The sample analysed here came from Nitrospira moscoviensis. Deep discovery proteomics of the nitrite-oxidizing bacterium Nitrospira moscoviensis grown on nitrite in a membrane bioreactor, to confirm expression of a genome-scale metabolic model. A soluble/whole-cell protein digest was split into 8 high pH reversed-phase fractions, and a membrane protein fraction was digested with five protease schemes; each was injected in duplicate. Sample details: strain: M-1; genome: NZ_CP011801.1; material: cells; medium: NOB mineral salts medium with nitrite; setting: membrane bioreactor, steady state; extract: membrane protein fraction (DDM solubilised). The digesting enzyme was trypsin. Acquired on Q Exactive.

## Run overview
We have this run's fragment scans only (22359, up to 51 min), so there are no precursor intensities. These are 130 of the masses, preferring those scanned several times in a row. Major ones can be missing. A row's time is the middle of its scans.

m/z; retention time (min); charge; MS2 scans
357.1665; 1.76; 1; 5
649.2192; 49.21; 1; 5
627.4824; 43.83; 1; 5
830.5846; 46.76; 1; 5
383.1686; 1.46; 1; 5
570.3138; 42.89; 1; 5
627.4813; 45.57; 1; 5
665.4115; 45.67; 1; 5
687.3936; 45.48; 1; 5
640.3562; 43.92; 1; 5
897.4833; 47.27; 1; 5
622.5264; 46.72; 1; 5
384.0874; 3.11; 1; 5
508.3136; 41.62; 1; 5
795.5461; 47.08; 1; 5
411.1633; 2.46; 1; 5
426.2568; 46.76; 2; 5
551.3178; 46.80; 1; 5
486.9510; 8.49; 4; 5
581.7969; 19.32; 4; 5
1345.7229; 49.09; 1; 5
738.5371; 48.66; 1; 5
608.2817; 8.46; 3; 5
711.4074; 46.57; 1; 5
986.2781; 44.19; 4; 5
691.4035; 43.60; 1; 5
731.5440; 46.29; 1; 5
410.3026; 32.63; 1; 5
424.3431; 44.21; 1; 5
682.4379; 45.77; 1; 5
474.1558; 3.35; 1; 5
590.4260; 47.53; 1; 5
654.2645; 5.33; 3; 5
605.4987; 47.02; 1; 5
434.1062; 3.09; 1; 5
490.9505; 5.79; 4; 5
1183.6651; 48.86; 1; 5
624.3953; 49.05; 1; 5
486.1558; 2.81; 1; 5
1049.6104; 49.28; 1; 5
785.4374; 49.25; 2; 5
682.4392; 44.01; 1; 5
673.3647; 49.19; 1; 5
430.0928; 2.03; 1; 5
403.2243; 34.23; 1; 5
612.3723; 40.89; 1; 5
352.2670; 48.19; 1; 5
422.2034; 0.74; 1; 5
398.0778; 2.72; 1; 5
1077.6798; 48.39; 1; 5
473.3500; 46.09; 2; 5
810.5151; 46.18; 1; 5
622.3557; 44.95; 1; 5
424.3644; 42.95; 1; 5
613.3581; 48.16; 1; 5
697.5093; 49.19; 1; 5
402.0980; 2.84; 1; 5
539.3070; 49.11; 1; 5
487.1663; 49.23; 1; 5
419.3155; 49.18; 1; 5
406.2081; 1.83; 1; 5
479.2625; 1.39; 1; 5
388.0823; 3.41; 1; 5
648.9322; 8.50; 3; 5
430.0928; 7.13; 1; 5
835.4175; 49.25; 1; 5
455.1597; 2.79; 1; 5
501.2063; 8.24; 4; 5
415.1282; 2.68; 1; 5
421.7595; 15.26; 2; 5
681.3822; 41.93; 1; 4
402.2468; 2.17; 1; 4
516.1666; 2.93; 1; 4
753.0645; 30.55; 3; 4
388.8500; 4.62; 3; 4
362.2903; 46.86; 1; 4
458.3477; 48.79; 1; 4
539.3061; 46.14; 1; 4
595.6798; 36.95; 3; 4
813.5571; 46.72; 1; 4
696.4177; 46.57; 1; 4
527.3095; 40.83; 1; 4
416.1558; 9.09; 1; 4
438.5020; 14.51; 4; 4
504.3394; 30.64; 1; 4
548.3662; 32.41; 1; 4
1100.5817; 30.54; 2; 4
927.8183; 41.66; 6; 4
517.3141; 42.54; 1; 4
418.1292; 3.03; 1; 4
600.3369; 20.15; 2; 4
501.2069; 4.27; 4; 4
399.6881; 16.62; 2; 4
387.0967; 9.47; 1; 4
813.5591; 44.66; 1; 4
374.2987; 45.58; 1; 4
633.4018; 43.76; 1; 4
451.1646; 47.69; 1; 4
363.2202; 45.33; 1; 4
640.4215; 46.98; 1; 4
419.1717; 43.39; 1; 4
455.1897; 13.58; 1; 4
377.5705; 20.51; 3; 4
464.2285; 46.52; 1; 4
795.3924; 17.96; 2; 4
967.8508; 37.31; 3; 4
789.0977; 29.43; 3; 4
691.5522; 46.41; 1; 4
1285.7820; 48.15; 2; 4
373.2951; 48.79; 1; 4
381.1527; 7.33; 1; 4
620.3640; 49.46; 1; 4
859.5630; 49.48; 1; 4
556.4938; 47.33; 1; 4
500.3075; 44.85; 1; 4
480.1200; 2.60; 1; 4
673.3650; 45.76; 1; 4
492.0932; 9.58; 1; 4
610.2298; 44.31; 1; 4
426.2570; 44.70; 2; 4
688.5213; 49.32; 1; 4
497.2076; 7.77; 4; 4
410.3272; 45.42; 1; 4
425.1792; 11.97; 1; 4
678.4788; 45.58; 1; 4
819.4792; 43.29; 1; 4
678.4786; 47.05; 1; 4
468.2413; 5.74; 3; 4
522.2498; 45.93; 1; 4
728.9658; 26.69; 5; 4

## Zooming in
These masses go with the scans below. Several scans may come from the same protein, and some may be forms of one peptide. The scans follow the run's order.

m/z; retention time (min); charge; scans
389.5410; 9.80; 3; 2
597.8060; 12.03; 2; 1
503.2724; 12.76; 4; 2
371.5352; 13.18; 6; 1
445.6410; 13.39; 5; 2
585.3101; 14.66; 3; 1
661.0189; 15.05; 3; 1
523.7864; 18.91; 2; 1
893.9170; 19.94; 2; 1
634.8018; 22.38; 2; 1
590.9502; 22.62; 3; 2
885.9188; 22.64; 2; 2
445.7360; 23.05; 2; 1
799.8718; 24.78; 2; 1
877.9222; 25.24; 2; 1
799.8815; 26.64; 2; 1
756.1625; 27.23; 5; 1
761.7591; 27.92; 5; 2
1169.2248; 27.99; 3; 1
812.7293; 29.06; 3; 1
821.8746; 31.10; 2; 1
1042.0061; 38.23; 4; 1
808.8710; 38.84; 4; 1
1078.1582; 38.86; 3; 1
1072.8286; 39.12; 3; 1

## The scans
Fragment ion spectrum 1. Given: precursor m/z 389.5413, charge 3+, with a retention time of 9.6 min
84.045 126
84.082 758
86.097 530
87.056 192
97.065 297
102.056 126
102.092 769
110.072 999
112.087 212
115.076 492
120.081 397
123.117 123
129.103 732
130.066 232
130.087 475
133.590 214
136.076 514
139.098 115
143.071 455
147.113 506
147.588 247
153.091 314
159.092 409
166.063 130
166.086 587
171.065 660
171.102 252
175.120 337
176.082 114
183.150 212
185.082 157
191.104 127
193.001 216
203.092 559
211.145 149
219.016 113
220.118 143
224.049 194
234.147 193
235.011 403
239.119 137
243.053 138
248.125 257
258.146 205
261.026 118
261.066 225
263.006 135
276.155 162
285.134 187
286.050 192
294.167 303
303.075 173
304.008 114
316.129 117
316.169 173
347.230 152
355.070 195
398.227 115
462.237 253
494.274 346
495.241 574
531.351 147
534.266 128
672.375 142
Putative IDs:
1. RHSNPLWEK, 99%
Matched peaks:
imm E-H2O: 84.045
imm K-NH3: 84.082
imm L/I: 86.097
imm N: 87.056
imm E: 102.056
imm H: 110.072
imm R-NH3: 112.087
y1-H2O: 129.103
y2-NH3++: 130.066
y1-NH3: 130.087
y1: 147.113
b2++: 147.588
imm W: 159.092
b3++: 191.104
b4-H2O++: 239.119
b4++: 248.125
y2-H2O: 258.146
y2: 276.155
b2: 294.167
y3: 462.237
b4: 495.241
y5: 672.375

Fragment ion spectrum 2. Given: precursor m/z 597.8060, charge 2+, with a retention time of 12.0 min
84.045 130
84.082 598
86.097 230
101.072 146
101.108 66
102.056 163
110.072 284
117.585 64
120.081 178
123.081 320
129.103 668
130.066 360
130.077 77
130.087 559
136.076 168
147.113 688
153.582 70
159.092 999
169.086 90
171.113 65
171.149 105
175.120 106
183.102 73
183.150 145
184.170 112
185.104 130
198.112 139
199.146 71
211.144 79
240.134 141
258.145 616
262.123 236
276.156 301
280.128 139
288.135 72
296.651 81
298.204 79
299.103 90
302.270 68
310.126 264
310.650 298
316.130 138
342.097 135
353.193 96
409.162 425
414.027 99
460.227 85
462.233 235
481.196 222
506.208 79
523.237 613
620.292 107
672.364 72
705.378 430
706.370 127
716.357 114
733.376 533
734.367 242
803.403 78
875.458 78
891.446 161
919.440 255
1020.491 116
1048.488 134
Relative to scan 1, this peptide measures about 28.00 Da heavier. Recurring here: that scan's y1, y2 and y3. Moved by the same mass, divided by the ion's charge: that scan's b4 to 523.237, b4++ to 262.123.
Putative IDs:
1. [+27.9949]-RHSNPLWEK, 80%
Matched peaks:
imm E-H2O: 84.045
imm K-NH3: 84.082
imm L/I: 86.097
imm K: 101.108
imm E: 102.056
imm H: 110.072
y1-H2O: 129.103
y1-NH3: 130.087
y1: 147.113
imm W: 159.092
internal PL-CO: 183.150
b1: 185.104
internal PL: 211.144
y2-H2O: 258.145
b4++: 262.123
y2: 276.156
internal WE-CO: 288.135
b5++: 310.650
internal WE: 316.130
b7++: 460.227
y3: 462.233
b4-NH3: 506.208
b4: 523.237
b5: 620.292
a6: 705.378
b6-NH3: 716.357
b6: 733.376
b8: 1048.488

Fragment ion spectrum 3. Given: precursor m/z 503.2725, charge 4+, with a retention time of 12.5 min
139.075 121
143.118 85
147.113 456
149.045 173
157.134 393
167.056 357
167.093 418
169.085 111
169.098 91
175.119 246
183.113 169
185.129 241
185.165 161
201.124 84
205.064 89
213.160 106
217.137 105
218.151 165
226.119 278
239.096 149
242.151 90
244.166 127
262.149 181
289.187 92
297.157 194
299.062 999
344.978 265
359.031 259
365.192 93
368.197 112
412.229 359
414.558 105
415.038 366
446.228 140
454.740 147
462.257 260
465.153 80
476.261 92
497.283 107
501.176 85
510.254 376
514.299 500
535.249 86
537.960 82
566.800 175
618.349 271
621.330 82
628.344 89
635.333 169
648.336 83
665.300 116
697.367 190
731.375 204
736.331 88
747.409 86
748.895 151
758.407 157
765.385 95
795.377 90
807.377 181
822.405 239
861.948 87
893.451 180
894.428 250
Putative IDs:
1. RTPGVGEH[+57.0215]QLHINPQAAK, 75%
Matched peaks:
y1: 147.113
y2-NH3: 201.124
y2: 218.151
y3: 289.187
internal PQA: 297.157
internal HIN: 365.192
b4: 412.229
b8++: 446.228
b9++: 510.254
y5: 514.299
b10++: 566.800
y6: 628.344
b11++: 635.333
b7: 697.367
b13++: 748.895

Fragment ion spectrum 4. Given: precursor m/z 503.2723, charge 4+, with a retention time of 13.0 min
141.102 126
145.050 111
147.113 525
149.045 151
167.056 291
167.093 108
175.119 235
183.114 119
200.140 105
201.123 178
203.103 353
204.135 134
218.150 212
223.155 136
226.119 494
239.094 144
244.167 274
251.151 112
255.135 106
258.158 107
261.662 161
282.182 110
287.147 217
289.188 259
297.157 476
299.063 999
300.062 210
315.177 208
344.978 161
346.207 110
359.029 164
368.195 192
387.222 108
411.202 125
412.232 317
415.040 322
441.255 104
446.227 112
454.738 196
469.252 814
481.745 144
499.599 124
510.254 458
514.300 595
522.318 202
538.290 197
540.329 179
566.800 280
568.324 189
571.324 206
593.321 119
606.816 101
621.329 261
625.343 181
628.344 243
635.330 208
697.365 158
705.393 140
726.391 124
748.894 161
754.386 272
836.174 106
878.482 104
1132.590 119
Putative IDs:
1. [+57.0215]-RTPGVGEHQLHINPQAAK, 65%
Matched peaks:
y1: 147.113
y2-H2O: 200.140
y2-NH3: 201.123
y2: 218.150
y3: 289.188
internal PQA: 297.157
b2: 315.177
internal PQAA: 368.195
internal NPQA: 411.202
b3: 412.232
a4: 441.255
b8++: 446.227
b4: 469.252
b13+++: 499.599
b9++: 510.254
y5: 514.300
a5: 540.329
b10++: 566.800
b5: 568.324
b6: 625.343
y6: 628.344
b11++: 635.330
a7: 726.391
b13++: 748.894
b7: 754.386
y8: 878.482
b10: 1132.590

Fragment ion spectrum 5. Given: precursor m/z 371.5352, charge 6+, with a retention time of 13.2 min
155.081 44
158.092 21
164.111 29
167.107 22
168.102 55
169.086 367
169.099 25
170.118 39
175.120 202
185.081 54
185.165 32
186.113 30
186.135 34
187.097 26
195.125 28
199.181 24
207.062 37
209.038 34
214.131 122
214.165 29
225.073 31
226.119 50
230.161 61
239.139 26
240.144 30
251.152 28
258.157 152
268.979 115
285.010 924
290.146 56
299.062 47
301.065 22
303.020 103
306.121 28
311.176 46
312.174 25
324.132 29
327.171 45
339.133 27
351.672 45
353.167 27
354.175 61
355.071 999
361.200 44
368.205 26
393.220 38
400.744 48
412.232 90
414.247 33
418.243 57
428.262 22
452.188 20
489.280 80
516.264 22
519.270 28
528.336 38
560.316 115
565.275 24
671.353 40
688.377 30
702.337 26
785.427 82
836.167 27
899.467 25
Putative IDs:
1. RTPGVGEHQLHINPQAAKDR, 99%
Matched peaks:
y1-NH3: 158.092
y1: 175.120
a2: 230.161
b2-H2O: 240.144
b2: 258.157
y2: 290.146
internal GEH-H2O: 306.121
internal GEH: 324.132
y7++: 393.220
b4: 412.232
y3: 418.243
internal GEHQ: 452.188
y4: 489.280
y5: 560.316
y6-NH3: 671.353
y6: 688.377
y7: 785.427
y8: 899.467

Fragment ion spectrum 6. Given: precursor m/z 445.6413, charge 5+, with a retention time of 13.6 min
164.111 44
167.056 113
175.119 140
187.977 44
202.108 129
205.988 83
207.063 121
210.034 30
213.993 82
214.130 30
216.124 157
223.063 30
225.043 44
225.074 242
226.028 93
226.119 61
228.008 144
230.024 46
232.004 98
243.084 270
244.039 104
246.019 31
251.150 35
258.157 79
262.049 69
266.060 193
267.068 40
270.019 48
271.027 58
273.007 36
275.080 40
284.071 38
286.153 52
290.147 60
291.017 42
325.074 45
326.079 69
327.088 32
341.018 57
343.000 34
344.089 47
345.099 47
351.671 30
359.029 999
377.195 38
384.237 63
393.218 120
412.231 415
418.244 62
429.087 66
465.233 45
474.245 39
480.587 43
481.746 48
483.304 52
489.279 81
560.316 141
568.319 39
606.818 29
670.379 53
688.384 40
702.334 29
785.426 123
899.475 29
The same neutral mass as scan 5, at another charge and at about the same time. Recurring here: that scan's y1, y2, y3, y4, y5, y7, y7++ and y8.
Putative IDs:
1. RTPGVGEHQLHINPQAAKDR, 99%
Matched peaks:
y1: 175.119
b2: 258.157
y2: 290.147
a4: 384.237
y7++: 393.218
b4: 412.231
y3: 418.244
b13+++: 480.587
b9++: 481.746
y4: 489.279
y5: 560.316
b6: 568.319
b11++: 606.818
y7: 785.426
y8: 899.475

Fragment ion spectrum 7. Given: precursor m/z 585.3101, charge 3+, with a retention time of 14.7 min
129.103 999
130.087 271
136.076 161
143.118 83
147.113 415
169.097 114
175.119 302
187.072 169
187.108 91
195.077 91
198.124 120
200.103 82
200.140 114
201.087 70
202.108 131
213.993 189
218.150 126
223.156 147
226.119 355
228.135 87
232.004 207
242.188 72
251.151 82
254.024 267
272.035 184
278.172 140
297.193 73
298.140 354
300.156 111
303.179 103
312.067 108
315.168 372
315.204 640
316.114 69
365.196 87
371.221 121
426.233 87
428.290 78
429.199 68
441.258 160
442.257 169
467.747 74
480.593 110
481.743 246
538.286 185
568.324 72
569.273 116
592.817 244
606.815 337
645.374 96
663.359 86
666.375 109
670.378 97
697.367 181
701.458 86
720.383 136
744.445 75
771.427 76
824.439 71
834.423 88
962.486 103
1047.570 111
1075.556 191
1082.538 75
Relative to scan 6, this peptide measures about 470.26 Da lighter. Shared peaks include that scan's b6, b9++ and b11++. Moved by the same mass: that scan's y7 to 315.168 (y3 here).
Putative IDs:
1. RTPGVGEHQLHINPQA, 99%
Matched peaks:
y2-H2O: 200.103
y2-NH3: 201.087
y3-NH3: 298.140
y3: 315.168
internal HIN: 365.196
b9++: 481.743
b10++: 538.286
b6: 568.324
b11++: 606.815
b12++: 663.359
b7: 697.367
b13++: 720.383
b8: 834.423
b9: 962.486
a10: 1047.570
b10: 1075.556

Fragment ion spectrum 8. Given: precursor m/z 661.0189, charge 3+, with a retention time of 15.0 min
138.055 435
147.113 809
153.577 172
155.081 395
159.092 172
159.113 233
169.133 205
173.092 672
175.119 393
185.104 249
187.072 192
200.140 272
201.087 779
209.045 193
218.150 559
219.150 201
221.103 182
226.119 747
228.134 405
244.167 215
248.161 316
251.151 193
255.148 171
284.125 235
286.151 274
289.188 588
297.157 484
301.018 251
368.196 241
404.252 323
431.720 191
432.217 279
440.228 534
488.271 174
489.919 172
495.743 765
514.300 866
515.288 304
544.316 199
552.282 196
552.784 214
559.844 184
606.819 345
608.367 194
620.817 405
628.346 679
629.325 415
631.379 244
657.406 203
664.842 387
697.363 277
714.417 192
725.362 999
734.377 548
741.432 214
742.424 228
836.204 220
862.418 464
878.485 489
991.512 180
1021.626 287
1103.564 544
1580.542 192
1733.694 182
Putative IDs:
1. [+27.9949]-RTPGVGEHQLHINPQAAK, 85%
Matched peaks:
y1: 147.113
internal PG: 155.081
b1: 185.104
internal GE: 187.072
y2-H2O: 200.140
y2: 218.150
internal PQ: 226.119
internal IN: 228.134
internal LH: 251.151
b2: 286.151
y3: 289.188
internal PQA: 297.157
internal PQAA: 368.196
b8++: 431.720
b4: 440.228
b9++: 495.743
y5: 514.300
b10++: 552.282
b10++ iso1: 552.784
b11++: 620.817
y6: 628.346
a7: 697.363
b7: 725.362
b13++: 734.377
y7: 741.432
b8: 862.418
y8: 878.485
b10: 1103.564

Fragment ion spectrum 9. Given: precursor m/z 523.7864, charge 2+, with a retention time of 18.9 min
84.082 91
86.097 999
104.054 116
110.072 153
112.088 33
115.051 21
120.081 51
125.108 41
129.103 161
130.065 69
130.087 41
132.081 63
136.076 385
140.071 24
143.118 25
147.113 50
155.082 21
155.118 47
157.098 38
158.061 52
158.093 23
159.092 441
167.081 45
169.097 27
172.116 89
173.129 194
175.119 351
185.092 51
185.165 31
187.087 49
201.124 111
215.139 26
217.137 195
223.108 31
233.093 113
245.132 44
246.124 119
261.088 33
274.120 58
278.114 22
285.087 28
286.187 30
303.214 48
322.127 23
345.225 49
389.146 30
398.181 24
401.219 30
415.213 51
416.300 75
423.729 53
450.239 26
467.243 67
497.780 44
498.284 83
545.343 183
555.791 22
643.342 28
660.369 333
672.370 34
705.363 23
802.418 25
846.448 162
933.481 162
Putative IDs:
1. LSWDEIKR, 99%
Matched peaks:
imm K-NH3: 84.082
imm L/I: 86.097
imm R-NH3: 112.088
y1-NH3: 158.093
imm W: 159.092
a2: 173.129
y1: 175.119
b2: 201.124
internal SW-CO: 246.124
internal SW: 274.120
y2-NH3: 286.187
y2: 303.214
internal SWD: 389.146
y6-NH3++: 415.213
y3: 416.300
y6++: 423.729
y7++: 467.243
y4: 545.343
y5-NH3: 643.342
y5: 660.369
y6: 846.448
y7: 933.481

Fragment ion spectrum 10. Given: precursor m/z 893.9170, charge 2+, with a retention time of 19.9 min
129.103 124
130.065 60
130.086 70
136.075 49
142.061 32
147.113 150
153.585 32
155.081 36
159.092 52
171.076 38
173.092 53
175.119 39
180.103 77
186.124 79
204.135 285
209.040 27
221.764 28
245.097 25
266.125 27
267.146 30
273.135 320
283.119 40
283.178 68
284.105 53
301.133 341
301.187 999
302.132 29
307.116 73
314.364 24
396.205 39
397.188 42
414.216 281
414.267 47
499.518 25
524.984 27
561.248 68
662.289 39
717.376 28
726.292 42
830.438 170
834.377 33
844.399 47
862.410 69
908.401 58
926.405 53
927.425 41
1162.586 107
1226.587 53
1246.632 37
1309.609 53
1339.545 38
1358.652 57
Putative IDs:
1. NWLM[+15.9949]PM[+15.9949]HQTDSLPGK, 99%
Matched peaks:
y1-H2O: 129.103
y1-NH3: 130.086
y1: 147.113
internal PG: 155.081
imm W: 159.092
y2-H2O: 186.124
y2: 204.135
internal M[+15.9949]P: 245.097
internal HQ: 266.125
a2: 273.135
b2-H2O: 283.119
y3-H2O: 283.178
b2-NH3: 284.105
b2: 301.133
y3: 301.187
b3-H2O: 396.205
b3-NH3: 397.188
b3: 414.216
y4: 414.267
b4: 561.248
y7: 717.376
internal PM[+15.9949]HQTD: 726.292
y11-CH4SO: 1162.586
y11: 1226.587

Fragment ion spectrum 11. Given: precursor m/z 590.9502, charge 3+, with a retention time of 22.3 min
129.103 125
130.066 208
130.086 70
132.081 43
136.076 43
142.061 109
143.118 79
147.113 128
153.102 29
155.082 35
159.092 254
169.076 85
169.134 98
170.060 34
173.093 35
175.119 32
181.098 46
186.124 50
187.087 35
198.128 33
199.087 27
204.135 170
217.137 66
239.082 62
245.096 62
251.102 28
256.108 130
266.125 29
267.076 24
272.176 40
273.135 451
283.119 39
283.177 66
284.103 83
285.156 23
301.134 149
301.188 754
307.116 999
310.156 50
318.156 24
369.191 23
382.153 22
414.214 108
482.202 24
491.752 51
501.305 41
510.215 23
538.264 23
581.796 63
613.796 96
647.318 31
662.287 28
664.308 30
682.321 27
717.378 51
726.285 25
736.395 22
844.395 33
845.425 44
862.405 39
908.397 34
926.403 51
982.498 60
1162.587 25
Against scan 10, this peptide measures about 15.99 Da lighter. Recurring here: that scan's b3, y1, y2, y3 and y7.
Putative IDs:
1. NWLMPM[+15.9949]HQTDSLPGK, 95%
Matched peaks:
y1-H2O: 129.103
y1-NH3: 130.086
y1: 147.113
internal PG: 155.082
imm W: 159.092
y2-H2O: 186.124
y2: 204.135
internal PM[+15.9949]: 245.096
internal HQ: 266.125
a2: 273.135
b2-H2O: 283.119
y3-H2O: 283.177
b2-NH3: 284.103
y3: 301.188
internal PM[+15.9949]H: 382.153
b3: 414.214
internal HQTD: 482.202
y9++: 491.752
y5: 501.305
internal PM[+15.9949]HQ: 510.215
y11-CH4SO++: 581.796
y11++: 613.796
y7: 717.378
internal PM[+15.9949]HQTD: 726.285
b7-CH4SO: 862.405
b7-H2O: 908.397
b7: 926.403
y9: 982.498
y11-CH4SO: 1162.587

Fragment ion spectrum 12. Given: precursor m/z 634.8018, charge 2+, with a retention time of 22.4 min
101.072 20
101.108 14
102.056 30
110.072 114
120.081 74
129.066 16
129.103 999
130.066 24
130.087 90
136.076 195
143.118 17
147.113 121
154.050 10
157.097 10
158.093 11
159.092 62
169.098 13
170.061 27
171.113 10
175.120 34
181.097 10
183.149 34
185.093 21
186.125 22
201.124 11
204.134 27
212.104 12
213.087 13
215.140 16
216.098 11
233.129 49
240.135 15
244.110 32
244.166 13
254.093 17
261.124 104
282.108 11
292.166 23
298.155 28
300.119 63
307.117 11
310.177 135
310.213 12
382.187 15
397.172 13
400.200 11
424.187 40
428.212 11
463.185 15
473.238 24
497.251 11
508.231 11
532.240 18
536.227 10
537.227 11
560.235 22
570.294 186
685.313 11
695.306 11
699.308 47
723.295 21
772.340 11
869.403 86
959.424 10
Putative IDs:
1. [+27.9949]-GWKPSDPYYK, 85%
Matched peaks:
imm K: 101.108
y1-H2O: 129.103
y1-NH3: 130.087
imm Y: 136.076
y1: 147.113
imm W: 159.092
a2: 244.110
b2-H2O: 254.093
internal PSD-H2O: 282.108
y2-H2O: 292.166
internal PSD: 300.119
y2: 310.177
b3-H2O: 382.187
internal PSDP: 397.172
b3: 400.200
internal PYY: 424.187
internal KPSD: 428.212
internal SDPY: 463.185
y3: 473.238
b4: 497.251
internal PSDPY: 560.235
y4: 570.294
y5: 685.313
b6: 699.308
internal PSDPYY: 723.295
y6: 772.340
y7: 869.403
b8: 959.424

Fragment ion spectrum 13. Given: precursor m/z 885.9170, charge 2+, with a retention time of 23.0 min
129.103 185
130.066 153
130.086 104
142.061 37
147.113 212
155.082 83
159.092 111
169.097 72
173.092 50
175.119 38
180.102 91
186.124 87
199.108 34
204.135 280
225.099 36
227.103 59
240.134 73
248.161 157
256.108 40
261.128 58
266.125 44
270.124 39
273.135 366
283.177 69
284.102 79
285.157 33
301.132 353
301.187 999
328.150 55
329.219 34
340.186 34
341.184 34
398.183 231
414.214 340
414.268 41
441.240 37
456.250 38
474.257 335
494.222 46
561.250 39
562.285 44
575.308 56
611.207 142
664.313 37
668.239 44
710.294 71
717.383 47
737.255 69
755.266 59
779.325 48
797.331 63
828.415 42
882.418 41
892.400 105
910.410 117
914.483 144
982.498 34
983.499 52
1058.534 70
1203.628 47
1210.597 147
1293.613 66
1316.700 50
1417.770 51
Same neutral mass as scan 11, at another charge. A modification may sit on another residue here, which would move the fragments between the two sites. The peaks in common include scan 11's b3, y1, y2, y3, y7 and y9.
Putative IDs:
1. NWLM[+15.9949]PMHQTDSLPGK, 90%
Matched peaks:
y1-H2O: 129.103
y1-NH3: 130.086
y1: 147.113
internal PG: 155.082
imm W: 159.092
y2-H2O: 186.124
y2: 204.135
internal LM[+15.9949]: 261.128
internal HQ: 266.125
a2: 273.135
y3-H2O: 283.177
b2-NH3: 284.102
b2: 301.132
y3: 301.187
b3: 414.214
y4: 414.268
internal PMHQ: 494.222
b4: 561.250
internal PMHQTD: 710.294
y7: 717.383
y8-NH3: 828.415
y9: 982.498
y11: 1210.597

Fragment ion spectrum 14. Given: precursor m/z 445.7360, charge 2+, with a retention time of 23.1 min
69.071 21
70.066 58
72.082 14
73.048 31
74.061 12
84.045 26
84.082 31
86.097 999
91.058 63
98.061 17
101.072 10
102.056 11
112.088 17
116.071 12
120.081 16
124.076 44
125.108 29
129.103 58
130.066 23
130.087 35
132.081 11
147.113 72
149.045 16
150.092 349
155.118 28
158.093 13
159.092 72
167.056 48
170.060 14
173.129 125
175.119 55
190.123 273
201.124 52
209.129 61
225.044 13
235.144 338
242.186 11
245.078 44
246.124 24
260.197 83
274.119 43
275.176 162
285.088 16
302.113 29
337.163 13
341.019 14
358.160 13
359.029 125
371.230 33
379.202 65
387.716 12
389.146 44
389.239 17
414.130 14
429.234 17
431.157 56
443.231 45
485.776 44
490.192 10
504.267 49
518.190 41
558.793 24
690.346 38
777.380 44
Against scan 9, this peptide measures about 156.10 Da lighter. Recurring here: that scan's b2. Shifted by that mass: that scan's y2 to 147.113 (y1 here), y3 to 260.197 (y2 here), y4 to 389.239 (y3 here), y5 to 504.267 (y4 here), y6 to 690.346 (y5 here).
Putative IDs:
1. LSWDEIK, 99%
Matched peaks:
imm E-H2O: 84.045
imm K-NH3: 84.082
imm L/I: 86.097
imm E: 102.056
y1-H2O: 129.103
y1-NH3: 130.087
y1: 147.113
imm W: 159.092
a2: 173.129
b2: 201.124
y2-H2O: 242.186
y2: 260.197
y5-NH3++: 337.163
internal DEI: 358.160
y3-H2O: 371.230
internal SWD: 389.146
y3: 389.239
internal WDE: 431.157
y4: 504.267
internal SWDE: 518.190
y5: 690.346
y6: 777.380

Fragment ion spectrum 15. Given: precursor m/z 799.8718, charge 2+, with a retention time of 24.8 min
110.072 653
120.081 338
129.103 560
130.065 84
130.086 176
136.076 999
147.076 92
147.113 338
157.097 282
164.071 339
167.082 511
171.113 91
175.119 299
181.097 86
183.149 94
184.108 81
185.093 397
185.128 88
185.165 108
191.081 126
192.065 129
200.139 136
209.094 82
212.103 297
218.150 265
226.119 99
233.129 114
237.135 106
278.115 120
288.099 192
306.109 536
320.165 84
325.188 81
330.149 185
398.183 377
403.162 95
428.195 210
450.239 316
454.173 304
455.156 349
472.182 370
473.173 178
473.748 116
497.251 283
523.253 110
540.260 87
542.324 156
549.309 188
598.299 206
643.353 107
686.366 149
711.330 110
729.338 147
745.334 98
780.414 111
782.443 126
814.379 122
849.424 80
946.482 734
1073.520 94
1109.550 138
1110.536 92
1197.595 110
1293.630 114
Putative IDs:
1. [+27.9949]-YNPSYPYHVTMAK, 90%
Matched peaks:
imm H: 110.072
y1-H2O: 129.103
y1-NH3: 130.086
imm Y: 136.076
y1: 147.113
internal PS-CO: 157.097
a1: 164.071
internal PS-H2O: 167.082
internal NP-CO: 184.108
internal PS: 185.093
b1: 192.065
y2-H2O: 200.139
internal NP: 212.103
y2: 218.150
internal HV: 237.135
a2: 278.115
b2-H2O: 288.099
b2: 306.109
internal PYH: 398.183
b3: 403.162
y4: 450.239
b4-H2O: 472.182
y8++: 473.748
internal PYHV: 497.251
y5: 549.309
internal PYHVT: 598.299
y6: 686.366
internal PYHVTM: 729.338
internal PSYPYH: 745.334
y7: 849.424
y8: 946.482
y9: 1109.550
y11: 1293.630

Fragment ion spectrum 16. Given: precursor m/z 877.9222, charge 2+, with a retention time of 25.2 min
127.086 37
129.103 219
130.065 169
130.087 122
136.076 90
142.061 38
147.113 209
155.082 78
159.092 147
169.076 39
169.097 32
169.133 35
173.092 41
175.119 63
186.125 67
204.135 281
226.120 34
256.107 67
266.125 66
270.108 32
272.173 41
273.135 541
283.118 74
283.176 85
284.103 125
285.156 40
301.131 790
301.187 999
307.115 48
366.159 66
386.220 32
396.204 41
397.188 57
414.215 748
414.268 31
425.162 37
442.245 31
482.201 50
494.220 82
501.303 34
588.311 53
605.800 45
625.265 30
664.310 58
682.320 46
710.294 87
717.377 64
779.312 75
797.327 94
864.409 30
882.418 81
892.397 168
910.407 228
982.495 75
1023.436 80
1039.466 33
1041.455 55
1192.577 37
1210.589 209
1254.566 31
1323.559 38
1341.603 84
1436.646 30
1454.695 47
Relative to scan 13, the neutral mass is about 15.99 Da lighter. The peaks in common include that scan's b3, y1, y2, y3, y4, y7, y9 and y11.
Putative IDs:
1. NWLMPMHQTDSLPGK, 99%
Matched peaks:
internal PG-CO: 127.086
y1-H2O: 129.103
y1-NH3: 130.087
y1: 147.113
internal PG: 155.082
imm W: 159.092
y2-H2O: 186.125
y2: 204.135
internal HQ: 266.125
a2: 273.135
b2-H2O: 283.118
y3-H2O: 283.176
b2-NH3: 284.103
b2: 301.131
y3: 301.187
internal PMH: 366.159
a3: 386.220
b3-H2O: 396.204
b3-NH3: 397.188
b3: 414.215
y4: 414.268
internal HQTD: 482.201
internal PMHQ: 494.220
y5: 501.303
y11++: 605.800
internal PMHQTD: 710.294
y7: 717.377
a7: 882.418
b7-H2O: 892.397
b7: 910.407
y9: 982.495
y11-H2O: 1192.577
y11: 1210.589
b11-H2O: 1323.559
b12-H2O: 1436.646
y13: 1454.695

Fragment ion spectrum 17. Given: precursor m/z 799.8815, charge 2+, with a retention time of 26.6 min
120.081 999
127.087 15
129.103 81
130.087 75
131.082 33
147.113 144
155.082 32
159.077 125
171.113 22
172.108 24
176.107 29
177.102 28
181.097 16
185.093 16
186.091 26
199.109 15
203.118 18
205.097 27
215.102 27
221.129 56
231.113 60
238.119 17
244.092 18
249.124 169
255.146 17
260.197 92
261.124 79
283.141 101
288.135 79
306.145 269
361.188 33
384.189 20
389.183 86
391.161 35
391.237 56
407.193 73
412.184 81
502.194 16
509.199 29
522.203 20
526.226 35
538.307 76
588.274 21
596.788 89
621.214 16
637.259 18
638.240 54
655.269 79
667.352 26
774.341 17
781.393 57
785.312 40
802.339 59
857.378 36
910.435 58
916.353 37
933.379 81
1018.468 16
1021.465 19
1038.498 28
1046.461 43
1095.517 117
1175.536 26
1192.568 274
Putative IDs:
1. TGFTPGQENEFMIK, 99%
Matched peaks:
imm F: 120.081
internal PG-CO: 127.087
y1-H2O: 129.103
y1-NH3: 130.087
a2: 131.082
y1: 147.113
internal PG: 155.082
b2: 159.077
internal TP-CO: 171.113
internal GF-CO: 177.102
internal TP-H2O: 181.097
internal TP: 199.109
internal GF: 205.097
internal FT-CO: 221.129
internal FT-H2O: 231.113
internal EN: 244.092
internal FT: 249.124
y2: 260.197
internal PGQ: 283.141
b3-H2O: 288.135
b3: 306.145
internal TPGQ: 384.189
b4-H2O: 389.183
internal NEF: 391.161
y3: 391.237
b4: 407.193
internal PGQE: 412.184
internal NEFM: 522.203
internal PGQEN: 526.226
y4: 538.307
y10-NH3++: 588.274
y10++: 596.788
internal PGQENE: 655.269
y5: 667.352
y6: 781.393
y7: 910.435
y8-NH3: 1021.465
y8: 1038.498
y9: 1095.517
y10-NH3: 1175.536
y10: 1192.568

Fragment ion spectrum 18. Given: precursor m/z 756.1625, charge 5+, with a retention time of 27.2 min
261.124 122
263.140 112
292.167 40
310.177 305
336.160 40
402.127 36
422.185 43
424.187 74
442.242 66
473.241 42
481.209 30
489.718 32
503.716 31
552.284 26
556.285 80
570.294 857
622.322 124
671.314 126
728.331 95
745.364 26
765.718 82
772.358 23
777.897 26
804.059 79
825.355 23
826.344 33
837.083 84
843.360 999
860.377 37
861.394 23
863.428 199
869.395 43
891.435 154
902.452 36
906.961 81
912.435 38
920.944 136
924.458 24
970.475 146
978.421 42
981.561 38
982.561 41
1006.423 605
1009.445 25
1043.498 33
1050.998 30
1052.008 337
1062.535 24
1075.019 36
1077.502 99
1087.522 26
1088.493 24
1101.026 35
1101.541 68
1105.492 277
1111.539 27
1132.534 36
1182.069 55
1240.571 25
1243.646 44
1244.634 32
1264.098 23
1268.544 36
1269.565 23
Against scan 12, this peptide measures about 2508.19 Da heavier. Recurring here: that scan's y2, y3 and y4.
Putative IDs:
1. DRGINDGDYVYVDGNPVDRPYRGWKPSDPYYK, 99%
Matched peaks:
internal PY: 261.124
internal YV: 263.140
y2-H2O: 292.167
y2: 310.177
b6++: 336.160
internal NDGD: 402.127
b8++: 422.185
internal PYY: 424.187
b4: 442.242
y3: 473.241
b9++: 503.716
y4-H2O: 552.284
b5: 556.285
y4: 570.294
b6: 671.314
b7: 728.331
y19+++: 765.718
y6: 772.358
y20+++: 804.059
b8-H2O: 825.355
y21+++: 837.083
b8: 843.360
y22+++: 891.435
y14++: 906.961
y23+++: 924.458
b9: 1006.423
y17++: 1062.535
a10: 1077.502
b10: 1105.492

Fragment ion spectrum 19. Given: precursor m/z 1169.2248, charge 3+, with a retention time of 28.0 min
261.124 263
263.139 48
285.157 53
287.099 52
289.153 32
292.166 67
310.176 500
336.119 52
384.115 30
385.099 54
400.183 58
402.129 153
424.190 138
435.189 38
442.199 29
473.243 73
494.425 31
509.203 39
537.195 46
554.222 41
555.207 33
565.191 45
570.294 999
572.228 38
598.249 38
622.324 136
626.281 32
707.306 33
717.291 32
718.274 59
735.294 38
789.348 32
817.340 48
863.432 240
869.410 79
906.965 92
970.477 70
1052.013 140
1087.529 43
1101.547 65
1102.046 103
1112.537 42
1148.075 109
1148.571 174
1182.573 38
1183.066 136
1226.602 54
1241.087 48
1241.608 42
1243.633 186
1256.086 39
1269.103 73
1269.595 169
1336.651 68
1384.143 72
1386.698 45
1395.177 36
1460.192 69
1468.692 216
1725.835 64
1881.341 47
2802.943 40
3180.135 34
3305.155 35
Compared with scan 18, the neutral mass is about 271.12 Da lighter. Shared peaks include scan 18's y2, y3, y4 and y14++. Shifted by that mass: that scan's b5 to 285.157 (b3 here), b6 to 400.183 (b4 here), b8 to 572.228 (b6 here), b9 to 735.294 (b7 here).
Putative IDs:
1. GINDGDYVYVDGNPVDRPYRGWKPSDPYYK, 90%
Matched peaks:
internal PY: 261.124
internal YV: 263.139
b3: 285.157
internal NDG: 287.099
y2-H2O: 292.166
y2: 310.176
internal GDY: 336.119
b4: 400.183
internal NDGD: 402.129
internal PYY: 424.190
internal GDYV: 435.189
y3: 473.243
b6-H2O: 554.222
b6-NH3: 555.207
y4: 570.294
b6: 572.228
a7: 707.306
b7-H2O: 717.291
b7-NH3: 718.274
b7: 735.294
b8-NH3: 817.340
y7: 869.410
y14++: 906.965
y19++: 1148.075
y19++ iso1: 1148.571
y22++: 1336.651
b26-NH3++: 1460.192
b26++: 1468.692

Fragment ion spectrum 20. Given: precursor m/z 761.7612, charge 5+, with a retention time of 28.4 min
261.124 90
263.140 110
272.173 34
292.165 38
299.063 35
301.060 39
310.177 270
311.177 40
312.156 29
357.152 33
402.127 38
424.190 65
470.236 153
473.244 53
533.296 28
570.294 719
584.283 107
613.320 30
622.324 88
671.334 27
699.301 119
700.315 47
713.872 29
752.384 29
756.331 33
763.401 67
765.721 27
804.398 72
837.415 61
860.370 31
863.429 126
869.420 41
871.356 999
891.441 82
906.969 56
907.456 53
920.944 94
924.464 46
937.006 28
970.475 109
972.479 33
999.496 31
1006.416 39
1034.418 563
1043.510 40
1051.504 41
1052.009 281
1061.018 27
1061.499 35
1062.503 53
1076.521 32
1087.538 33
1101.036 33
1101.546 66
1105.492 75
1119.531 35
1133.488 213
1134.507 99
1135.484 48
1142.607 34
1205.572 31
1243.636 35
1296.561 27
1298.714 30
Compared with scan 18, this peptide measures about 27.99 Da heavier. Shared peaks include that scan's y2, y3, y4, y14++, y19+++, y22+++ and y23+++. Shifted by that mass: scan 18's b4 to 470.236, b5 to 584.283, b6 to 699.301, b7 to 756.331, b8 to 871.356.
Putative IDs:
1. [+27.9949]-DRGINDGDYVYVDGNPVDRPYRGWKPSDPYYK, 85%
Matched peaks:
internal PY: 261.124
internal YV: 263.140
y2-H2O: 292.165
y2: 310.177
internal PVD: 312.156
b3: 357.152
internal NDGD: 402.127
internal PYY: 424.190
b4: 470.236
y3: 473.244
y4: 570.294
b5: 584.283
b6: 699.301
b7: 756.331
y19+++: 765.721
y7: 869.420
b8: 871.356
y22+++: 891.441
y14++: 906.969
y23+++: 924.464
b9: 1034.418
a10: 1105.492
b10: 1133.488
y20++: 1205.572
b11: 1296.561

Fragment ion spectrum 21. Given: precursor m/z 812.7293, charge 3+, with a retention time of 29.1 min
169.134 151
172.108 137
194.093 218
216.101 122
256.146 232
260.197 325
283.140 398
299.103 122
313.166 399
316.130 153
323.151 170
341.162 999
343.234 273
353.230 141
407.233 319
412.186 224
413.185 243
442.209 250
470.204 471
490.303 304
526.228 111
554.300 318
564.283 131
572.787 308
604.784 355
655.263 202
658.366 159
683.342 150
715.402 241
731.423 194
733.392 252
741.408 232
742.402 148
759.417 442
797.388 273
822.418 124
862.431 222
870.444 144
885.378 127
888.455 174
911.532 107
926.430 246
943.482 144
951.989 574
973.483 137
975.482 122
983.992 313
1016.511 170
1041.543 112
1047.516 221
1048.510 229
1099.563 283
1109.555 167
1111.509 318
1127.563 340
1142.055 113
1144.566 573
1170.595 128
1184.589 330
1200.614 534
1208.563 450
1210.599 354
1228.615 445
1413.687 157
Putative IDs:
1. GPWEPVRTGFTPGQENEFM[+15.9949]IK, 99%
Matched peaks:
y2: 260.197
internal PGQ: 283.140
a3: 313.166
internal WE: 316.130
b3-H2O: 323.151
b3: 341.162
y3-CH4SO: 343.234
internal PVR: 353.230
y3: 407.233
internal PGQE: 412.186
internal PWE: 413.185
a4: 442.209
b4: 470.204
y4-CH4SO: 490.303
internal PGQEN: 526.228
y4: 554.300
b10++: 564.283
y10-CH4SO++: 572.787
y10++: 604.784
internal PVRTGF: 658.366
y5: 683.342
y6-CH4SO: 733.392
y6: 797.388
y7-CH4SO: 862.431
y7: 926.430
y17-CH4SO++: 951.989
y17-NH3++: 975.482
y17++: 983.992
y18-CH4SO++: 1016.511
y9-CH4SO: 1047.516
y18++: 1048.510
a10: 1099.563
b10-H2O: 1109.555
y9: 1111.509
b10: 1127.563
y10-CH4SO: 1144.566
a11: 1200.614
y10: 1208.563
b11-H2O: 1210.599
b11: 1228.615

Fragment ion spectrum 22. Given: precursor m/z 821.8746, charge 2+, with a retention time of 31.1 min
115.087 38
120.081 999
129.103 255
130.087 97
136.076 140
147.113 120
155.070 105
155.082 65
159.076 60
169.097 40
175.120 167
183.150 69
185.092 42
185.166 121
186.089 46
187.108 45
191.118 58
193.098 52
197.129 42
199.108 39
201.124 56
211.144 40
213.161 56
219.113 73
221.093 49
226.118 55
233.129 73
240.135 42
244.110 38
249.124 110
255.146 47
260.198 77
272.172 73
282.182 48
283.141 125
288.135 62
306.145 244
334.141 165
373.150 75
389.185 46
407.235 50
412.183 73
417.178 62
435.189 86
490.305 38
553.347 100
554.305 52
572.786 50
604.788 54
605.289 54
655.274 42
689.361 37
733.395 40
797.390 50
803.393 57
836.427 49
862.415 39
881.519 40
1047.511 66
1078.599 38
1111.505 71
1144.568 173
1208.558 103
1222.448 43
Putative IDs:
1. TGFT[+27.9949]PGQENEFM[+15.9949]IK, 45%
2. [+27.9949]-TGFTPGQENEFM[+15.9949]IK, 40%
These differ only in where the modification sits.
Matched peaks (first sequence):
imm F: 120.081
y1-H2O: 129.103
y1-NH3: 130.087
y1: 147.113
b2: 159.076
y2: 260.198
internal PGQ: 283.141
b3-H2O: 288.135
b3: 306.145
internal GFT[+27.9949]: 334.141
y3: 407.235
internal T[+27.9949]PGQ: 412.183
b4-H2O: 417.178
b4: 435.189
y4-CH4SO: 490.305
y4: 554.305
y10-CH4SO++: 572.786
y10++: 604.788
y10++ iso1: 605.289
internal PGQENE: 655.274
y6-CH4SO: 733.395
y6: 797.390
y9-CH4SO: 1047.511
y9: 1111.505
y10-CH4SO: 1144.568
y10: 1208.558

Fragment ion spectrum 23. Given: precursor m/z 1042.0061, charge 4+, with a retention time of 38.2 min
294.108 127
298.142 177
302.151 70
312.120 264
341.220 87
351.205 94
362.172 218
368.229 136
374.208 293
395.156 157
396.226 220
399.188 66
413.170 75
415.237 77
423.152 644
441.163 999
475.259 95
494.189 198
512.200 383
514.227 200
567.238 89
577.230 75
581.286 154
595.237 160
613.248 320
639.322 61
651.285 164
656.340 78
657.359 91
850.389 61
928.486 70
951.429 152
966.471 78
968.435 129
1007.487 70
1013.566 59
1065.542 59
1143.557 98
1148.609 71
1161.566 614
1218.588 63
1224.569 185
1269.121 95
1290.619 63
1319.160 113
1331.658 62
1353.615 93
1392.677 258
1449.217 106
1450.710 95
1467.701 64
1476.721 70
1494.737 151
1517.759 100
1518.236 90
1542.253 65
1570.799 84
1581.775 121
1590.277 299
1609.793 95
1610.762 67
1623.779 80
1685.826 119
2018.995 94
Putative IDs:
1. [+27.9949]-EGPEATPYLPNAIFTTNPFVRPDDYGIPITAQHHDDK, 35%
Matched peaks:
b3-H2O: 294.108
internal PEA: 298.142
b3: 312.120
internal TPY: 362.172
internal PYL: 374.208
internal LPNA: 396.226
internal PEAT: 399.188
a4: 413.170
b4-H2O: 423.152
b4: 441.163
internal TPYL: 475.259
b5-H2O: 494.189
b5: 512.200
y4: 514.227
y10++: 581.286
b6-H2O: 595.237
b6: 613.248
y5: 651.285
internal PYLPNA: 656.340
y7: 850.389
y8: 951.429
b9-H2O: 968.435
y10-H2O: 1143.557
y10: 1161.566
y24++: 1392.677
y25++: 1449.217
y13-H2O: 1476.721
y13: 1494.737
b28-H2O++: 1542.253
y28-NH3++: 1581.775
y28++: 1590.277

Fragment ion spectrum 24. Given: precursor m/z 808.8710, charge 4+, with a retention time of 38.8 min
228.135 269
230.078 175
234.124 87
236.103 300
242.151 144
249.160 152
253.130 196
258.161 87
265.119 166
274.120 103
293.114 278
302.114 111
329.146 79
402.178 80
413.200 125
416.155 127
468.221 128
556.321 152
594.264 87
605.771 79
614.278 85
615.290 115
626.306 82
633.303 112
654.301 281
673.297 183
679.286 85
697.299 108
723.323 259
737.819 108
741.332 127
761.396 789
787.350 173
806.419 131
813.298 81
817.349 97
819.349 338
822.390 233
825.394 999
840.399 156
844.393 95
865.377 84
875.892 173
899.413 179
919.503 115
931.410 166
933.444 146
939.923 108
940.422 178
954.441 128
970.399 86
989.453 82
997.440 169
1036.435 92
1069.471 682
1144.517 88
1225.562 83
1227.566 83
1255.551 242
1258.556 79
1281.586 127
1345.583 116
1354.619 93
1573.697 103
Putative IDs:
1. VH[+15.9949]SQWSVNDWVQIYESNFGDPYRM[+15.9949]DK, 75%
Matched peaks:
internal VQ: 228.135
internal ND: 230.078
internal QI: 242.151
b2: 253.130
internal YE-CO: 265.119
internal WS: 274.120
internal YE: 293.114
internal DW: 302.114
internal VND: 329.146
internal SQW: 402.178
y6++: 413.200
internal NDW: 416.155
b4: 468.221
a5: 626.306
b5: 654.301
y11++: 673.297
internal PYRM[+15.9949]D: 679.286
b6-H2O: 723.323
y12++: 737.819
b6: 741.332
y6-CH4SO: 761.396
y13-CH4SO++: 787.350
y13++: 819.349
b7-H2O: 822.390
y6: 825.394
b7: 840.399
y14++: 875.892
y15-NH3++: 931.410
y8-CH4SO: 933.444
y15++: 939.923
y7: 940.422
b8: 954.441
y16++: 989.453
y8: 997.440
b9: 1069.471
y9: 1144.517
b10: 1255.551
y10: 1258.556
y11-CH4SO: 1281.586
y11: 1345.583
b11: 1354.619
y13-CH4SO: 1573.697

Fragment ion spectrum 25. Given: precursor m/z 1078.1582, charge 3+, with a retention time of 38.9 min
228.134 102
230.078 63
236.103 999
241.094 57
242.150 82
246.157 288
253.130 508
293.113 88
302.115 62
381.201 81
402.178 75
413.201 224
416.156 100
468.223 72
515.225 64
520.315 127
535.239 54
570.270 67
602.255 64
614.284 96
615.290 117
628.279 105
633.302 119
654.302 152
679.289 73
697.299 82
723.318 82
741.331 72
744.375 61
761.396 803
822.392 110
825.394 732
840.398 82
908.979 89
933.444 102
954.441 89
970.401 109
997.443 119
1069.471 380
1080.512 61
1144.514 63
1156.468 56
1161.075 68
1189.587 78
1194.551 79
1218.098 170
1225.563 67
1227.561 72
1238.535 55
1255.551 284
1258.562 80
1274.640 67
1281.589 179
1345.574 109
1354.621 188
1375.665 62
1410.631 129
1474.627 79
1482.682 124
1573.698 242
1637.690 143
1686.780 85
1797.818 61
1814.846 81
Putative IDs:
1. VH[+15.9949]SQWSVNDWVQIYESNFGDPYRM[+15.9949]DK, 75%
Matched peaks:
internal VQ: 228.134
internal ND: 230.078
internal H[+15.9949]S: 241.094
internal QI: 242.150
b2: 253.130
internal YE: 293.113
internal DW: 302.115
y6-CH4SO++: 381.201
internal SQW: 402.178
y6++: 413.201
internal NDW: 416.156
b4: 468.223
internal VNDW: 515.225
b9++: 535.239
b10++: 628.279
b5: 654.302
internal PYRM[+15.9949]D: 679.289
b6-H2O: 723.318
b6: 741.331
y6-CH4SO: 761.396
b7-H2O: 822.392
y6: 825.394
b7: 840.398
y8-CH4SO: 933.444
b8: 954.441
y8: 997.443
b9: 1069.471
y9-CH4SO: 1080.512
y9: 1144.514
y10-CH4SO: 1194.551
a10: 1227.561
b10-NH3: 1238.535
b10: 1255.551
y10: 1258.562
y11-CH4SO: 1281.589
y11: 1345.574
b11: 1354.621
y12-CH4SO: 1410.631
y12: 1474.627
b12: 1482.682
y13-CH4SO: 1573.698
y13: 1637.690
y14-CH4SO: 1686.780
y15-CH4SO: 1814.846

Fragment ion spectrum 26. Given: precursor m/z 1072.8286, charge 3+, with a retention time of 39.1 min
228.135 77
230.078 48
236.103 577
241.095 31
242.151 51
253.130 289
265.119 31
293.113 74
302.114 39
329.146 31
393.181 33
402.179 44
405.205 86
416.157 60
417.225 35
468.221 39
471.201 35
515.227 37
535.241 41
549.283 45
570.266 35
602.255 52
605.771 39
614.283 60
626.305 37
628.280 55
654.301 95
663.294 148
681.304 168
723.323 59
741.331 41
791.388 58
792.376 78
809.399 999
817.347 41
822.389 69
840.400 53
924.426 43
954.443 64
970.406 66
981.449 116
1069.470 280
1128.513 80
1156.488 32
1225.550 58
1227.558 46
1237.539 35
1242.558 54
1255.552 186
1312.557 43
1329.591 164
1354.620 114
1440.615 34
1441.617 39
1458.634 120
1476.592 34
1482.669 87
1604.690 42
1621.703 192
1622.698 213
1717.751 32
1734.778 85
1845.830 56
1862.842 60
Putative IDs:
1. VH[+15.9949]SQWSVNDWVQIYESNFGDPYRMDK, 75%
Matched peaks:
internal VQ: 228.135
internal ND: 230.078
internal H[+15.9949]S: 241.095
internal QI: 242.151
b2: 253.130
internal YE-CO: 265.119
internal YE: 293.113
internal DW: 302.114
internal VND: 329.146
y3: 393.181
internal SQW: 402.179
y6++: 405.205
internal NDW: 416.157
internal PYR: 417.225
b4: 468.221
internal VNDW: 515.227
b9++: 535.241
y4: 549.283
a5: 626.305
b10++: 628.280
b5: 654.301
internal PYRMD: 663.294
b6-H2O: 723.323
b6: 741.331
y6-H2O: 791.388
y6-NH3: 792.376
y6: 809.399
b7-H2O: 822.389
b7: 840.400
y7: 924.426
b8: 954.443
y8: 981.449
b9: 1069.470
y9: 1128.513
a10: 1227.558
b10-H2O: 1237.539
y10: 1242.558
b10: 1255.552
y11-NH3: 1312.557
y11: 1329.591
b11: 1354.620
y12-H2O: 1440.615
y12-NH3: 1441.617
y12: 1458.634
b12: 1482.669
y13: 1621.703
y13 iso1: 1622.698
y14-NH3: 1717.751
y14: 1734.778
y15-NH3: 1845.830
y15: 1862.842

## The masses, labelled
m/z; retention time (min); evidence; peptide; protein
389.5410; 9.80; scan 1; RHSNPLWEK; Putative Nitrite oxidoreductase, alpha subunit (A0A0K2GJY5)
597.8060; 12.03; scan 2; [+27.9949]-RHSNPLWEK (uncertain); Putative Nitrite oxidoreductase, alpha subunit (A0A0K2GJY5), if the peptide is right
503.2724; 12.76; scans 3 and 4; RTPGVGEH[+57.0215]QLHINPQAAK (uncertain); Putative Nitrite oxidoreductase, alpha subunit (A0A0K2GJY5), if the peptide is right
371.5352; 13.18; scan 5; RTPGVGEHQLHINPQAAKDR; Putative Nitrite oxidoreductase, alpha subunit (A0A0K2GJY5)
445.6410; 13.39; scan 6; RTPGVGEHQLHINPQAAKDR; Putative Nitrite oxidoreductase, alpha subunit (A0A0K2GJY5)
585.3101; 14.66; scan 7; RTPGVGEHQLHINPQA; Putative Nitrite oxidoreductase, alpha subunit (A0A0K2GJY5)
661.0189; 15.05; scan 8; [+27.9949]-RTPGVGEHQLHINPQAAK; Putative Nitrite oxidoreductase, alpha subunit (A0A0K2GJY5)
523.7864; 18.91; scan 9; LSWDEIKR; Putative Nitrite oxidoreductase, alpha subunit (A0A0K2GJY5)
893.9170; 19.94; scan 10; NWLM[+15.9949]PM[+15.9949]HQTDSLPGK; Putative Nitrite oxidoreductase, alpha subunit (A0A0K2GJY5)
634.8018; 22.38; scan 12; [+27.9949]-GWKPSDPYYK; Putative Nitrite oxidoreductase, alpha subunit (A0A0K2GJY5)
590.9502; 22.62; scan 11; NWLMPM[+15.9949]HQTDSLPGK; Putative Nitrite oxidoreductase, alpha subunit (A0A0K2GJY5)
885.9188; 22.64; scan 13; NWLM[+15.9949]PMHQTDSLPGK; Putative Nitrite oxidoreductase, alpha subunit (A0A0K2GJY5)
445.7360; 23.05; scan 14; LSWDEIK; Putative Nitrite oxidoreductase, alpha subunit (A0A0K2GJY5)
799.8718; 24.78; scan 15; [+27.9949]-YNPSYPYHVTMAK; Putative Nitrite oxidoreductase, alpha subunit (A0A0K2GJY5)
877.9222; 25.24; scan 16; NWLMPMHQTDSLPGK; Putative Nitrite oxidoreductase, alpha subunit (A0A0K2GJY5)
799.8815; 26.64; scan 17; TGFTPGQENEFMIK; Putative Nitrite oxidoreductase, alpha subunit (A0A0K2GJY5)
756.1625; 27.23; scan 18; DRGINDGDYVYVDGNPVDRPYRGWKPSDPYYK; Putative Nitrite oxidoreductase, alpha subunit (A0A0K2GJY5)
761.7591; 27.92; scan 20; [+27.9949]-DRGINDGDYVYVDGNPVDRPYRGWKPSDPYYK; Putative Nitrite oxidoreductase, alpha subunit (A0A0K2GJY5)
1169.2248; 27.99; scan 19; GINDGDYVYVDGNPVDRPYRGWKPSDPYYK; Putative Nitrite oxidoreductase, alpha subunit (A0A0K2GJY5)
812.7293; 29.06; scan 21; GPWEPVRTGFTPGQENEFM[+15.9949]IK; Putative Nitrite oxidoreductase, alpha subunit (A0A0K2GJY5)
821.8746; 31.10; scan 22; TGFT[+27.9949]PGQENEFM[+15.9949]IK (site uncertain); Putative Nitrite oxidoreductase, alpha subunit (A0A0K2GJY5)
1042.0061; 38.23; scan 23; [+27.9949]-EGPEATPYLPNAIFTTNPFVRPDDYGIPITAQHHDDK (only a guess); Putative Nitrite oxidoreductase, alpha subunit (A0A0K2GJY5), if the peptide is right
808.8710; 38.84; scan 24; VH[+15.9949]SQWSVNDWVQIYESNFGDPYRM[+15.9949]DK (uncertain); Putative Nitrite oxidoreductase, alpha subunit (A0A0K2GJY5), if the peptide is right
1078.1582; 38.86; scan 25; VH[+15.9949]SQWSVNDWVQIYESNFGDPYRM[+15.9949]DK (uncertain); Putative Nitrite oxidoreductase, alpha subunit (A0A0K2GJY5), if the peptide is right
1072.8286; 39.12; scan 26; VH[+15.9949]SQWSVNDWVQIYESNFGDPYRMDK (uncertain); Putative Nitrite oxidoreductase, alpha subunit (A0A0K2GJY5), if the peptide is right

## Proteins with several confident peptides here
- Scans 1, 5, 6, 7, 8, 9, 10, 11, 12, 13, 14, 15, 16, 17, 18, 19, 20, 21 and 22: 13 peptides of Putative Nitrite oxidoreductase, alpha subunit (NITMOv2_4538, A0A0K2GJY5). These scans cover residues 888-903, 944-993, 1003-1015, 1059-1073 and 1114-1134 of its 1145 residues. Scans 2, 3, 4, 23, 24, 25 and 26 may belong here too.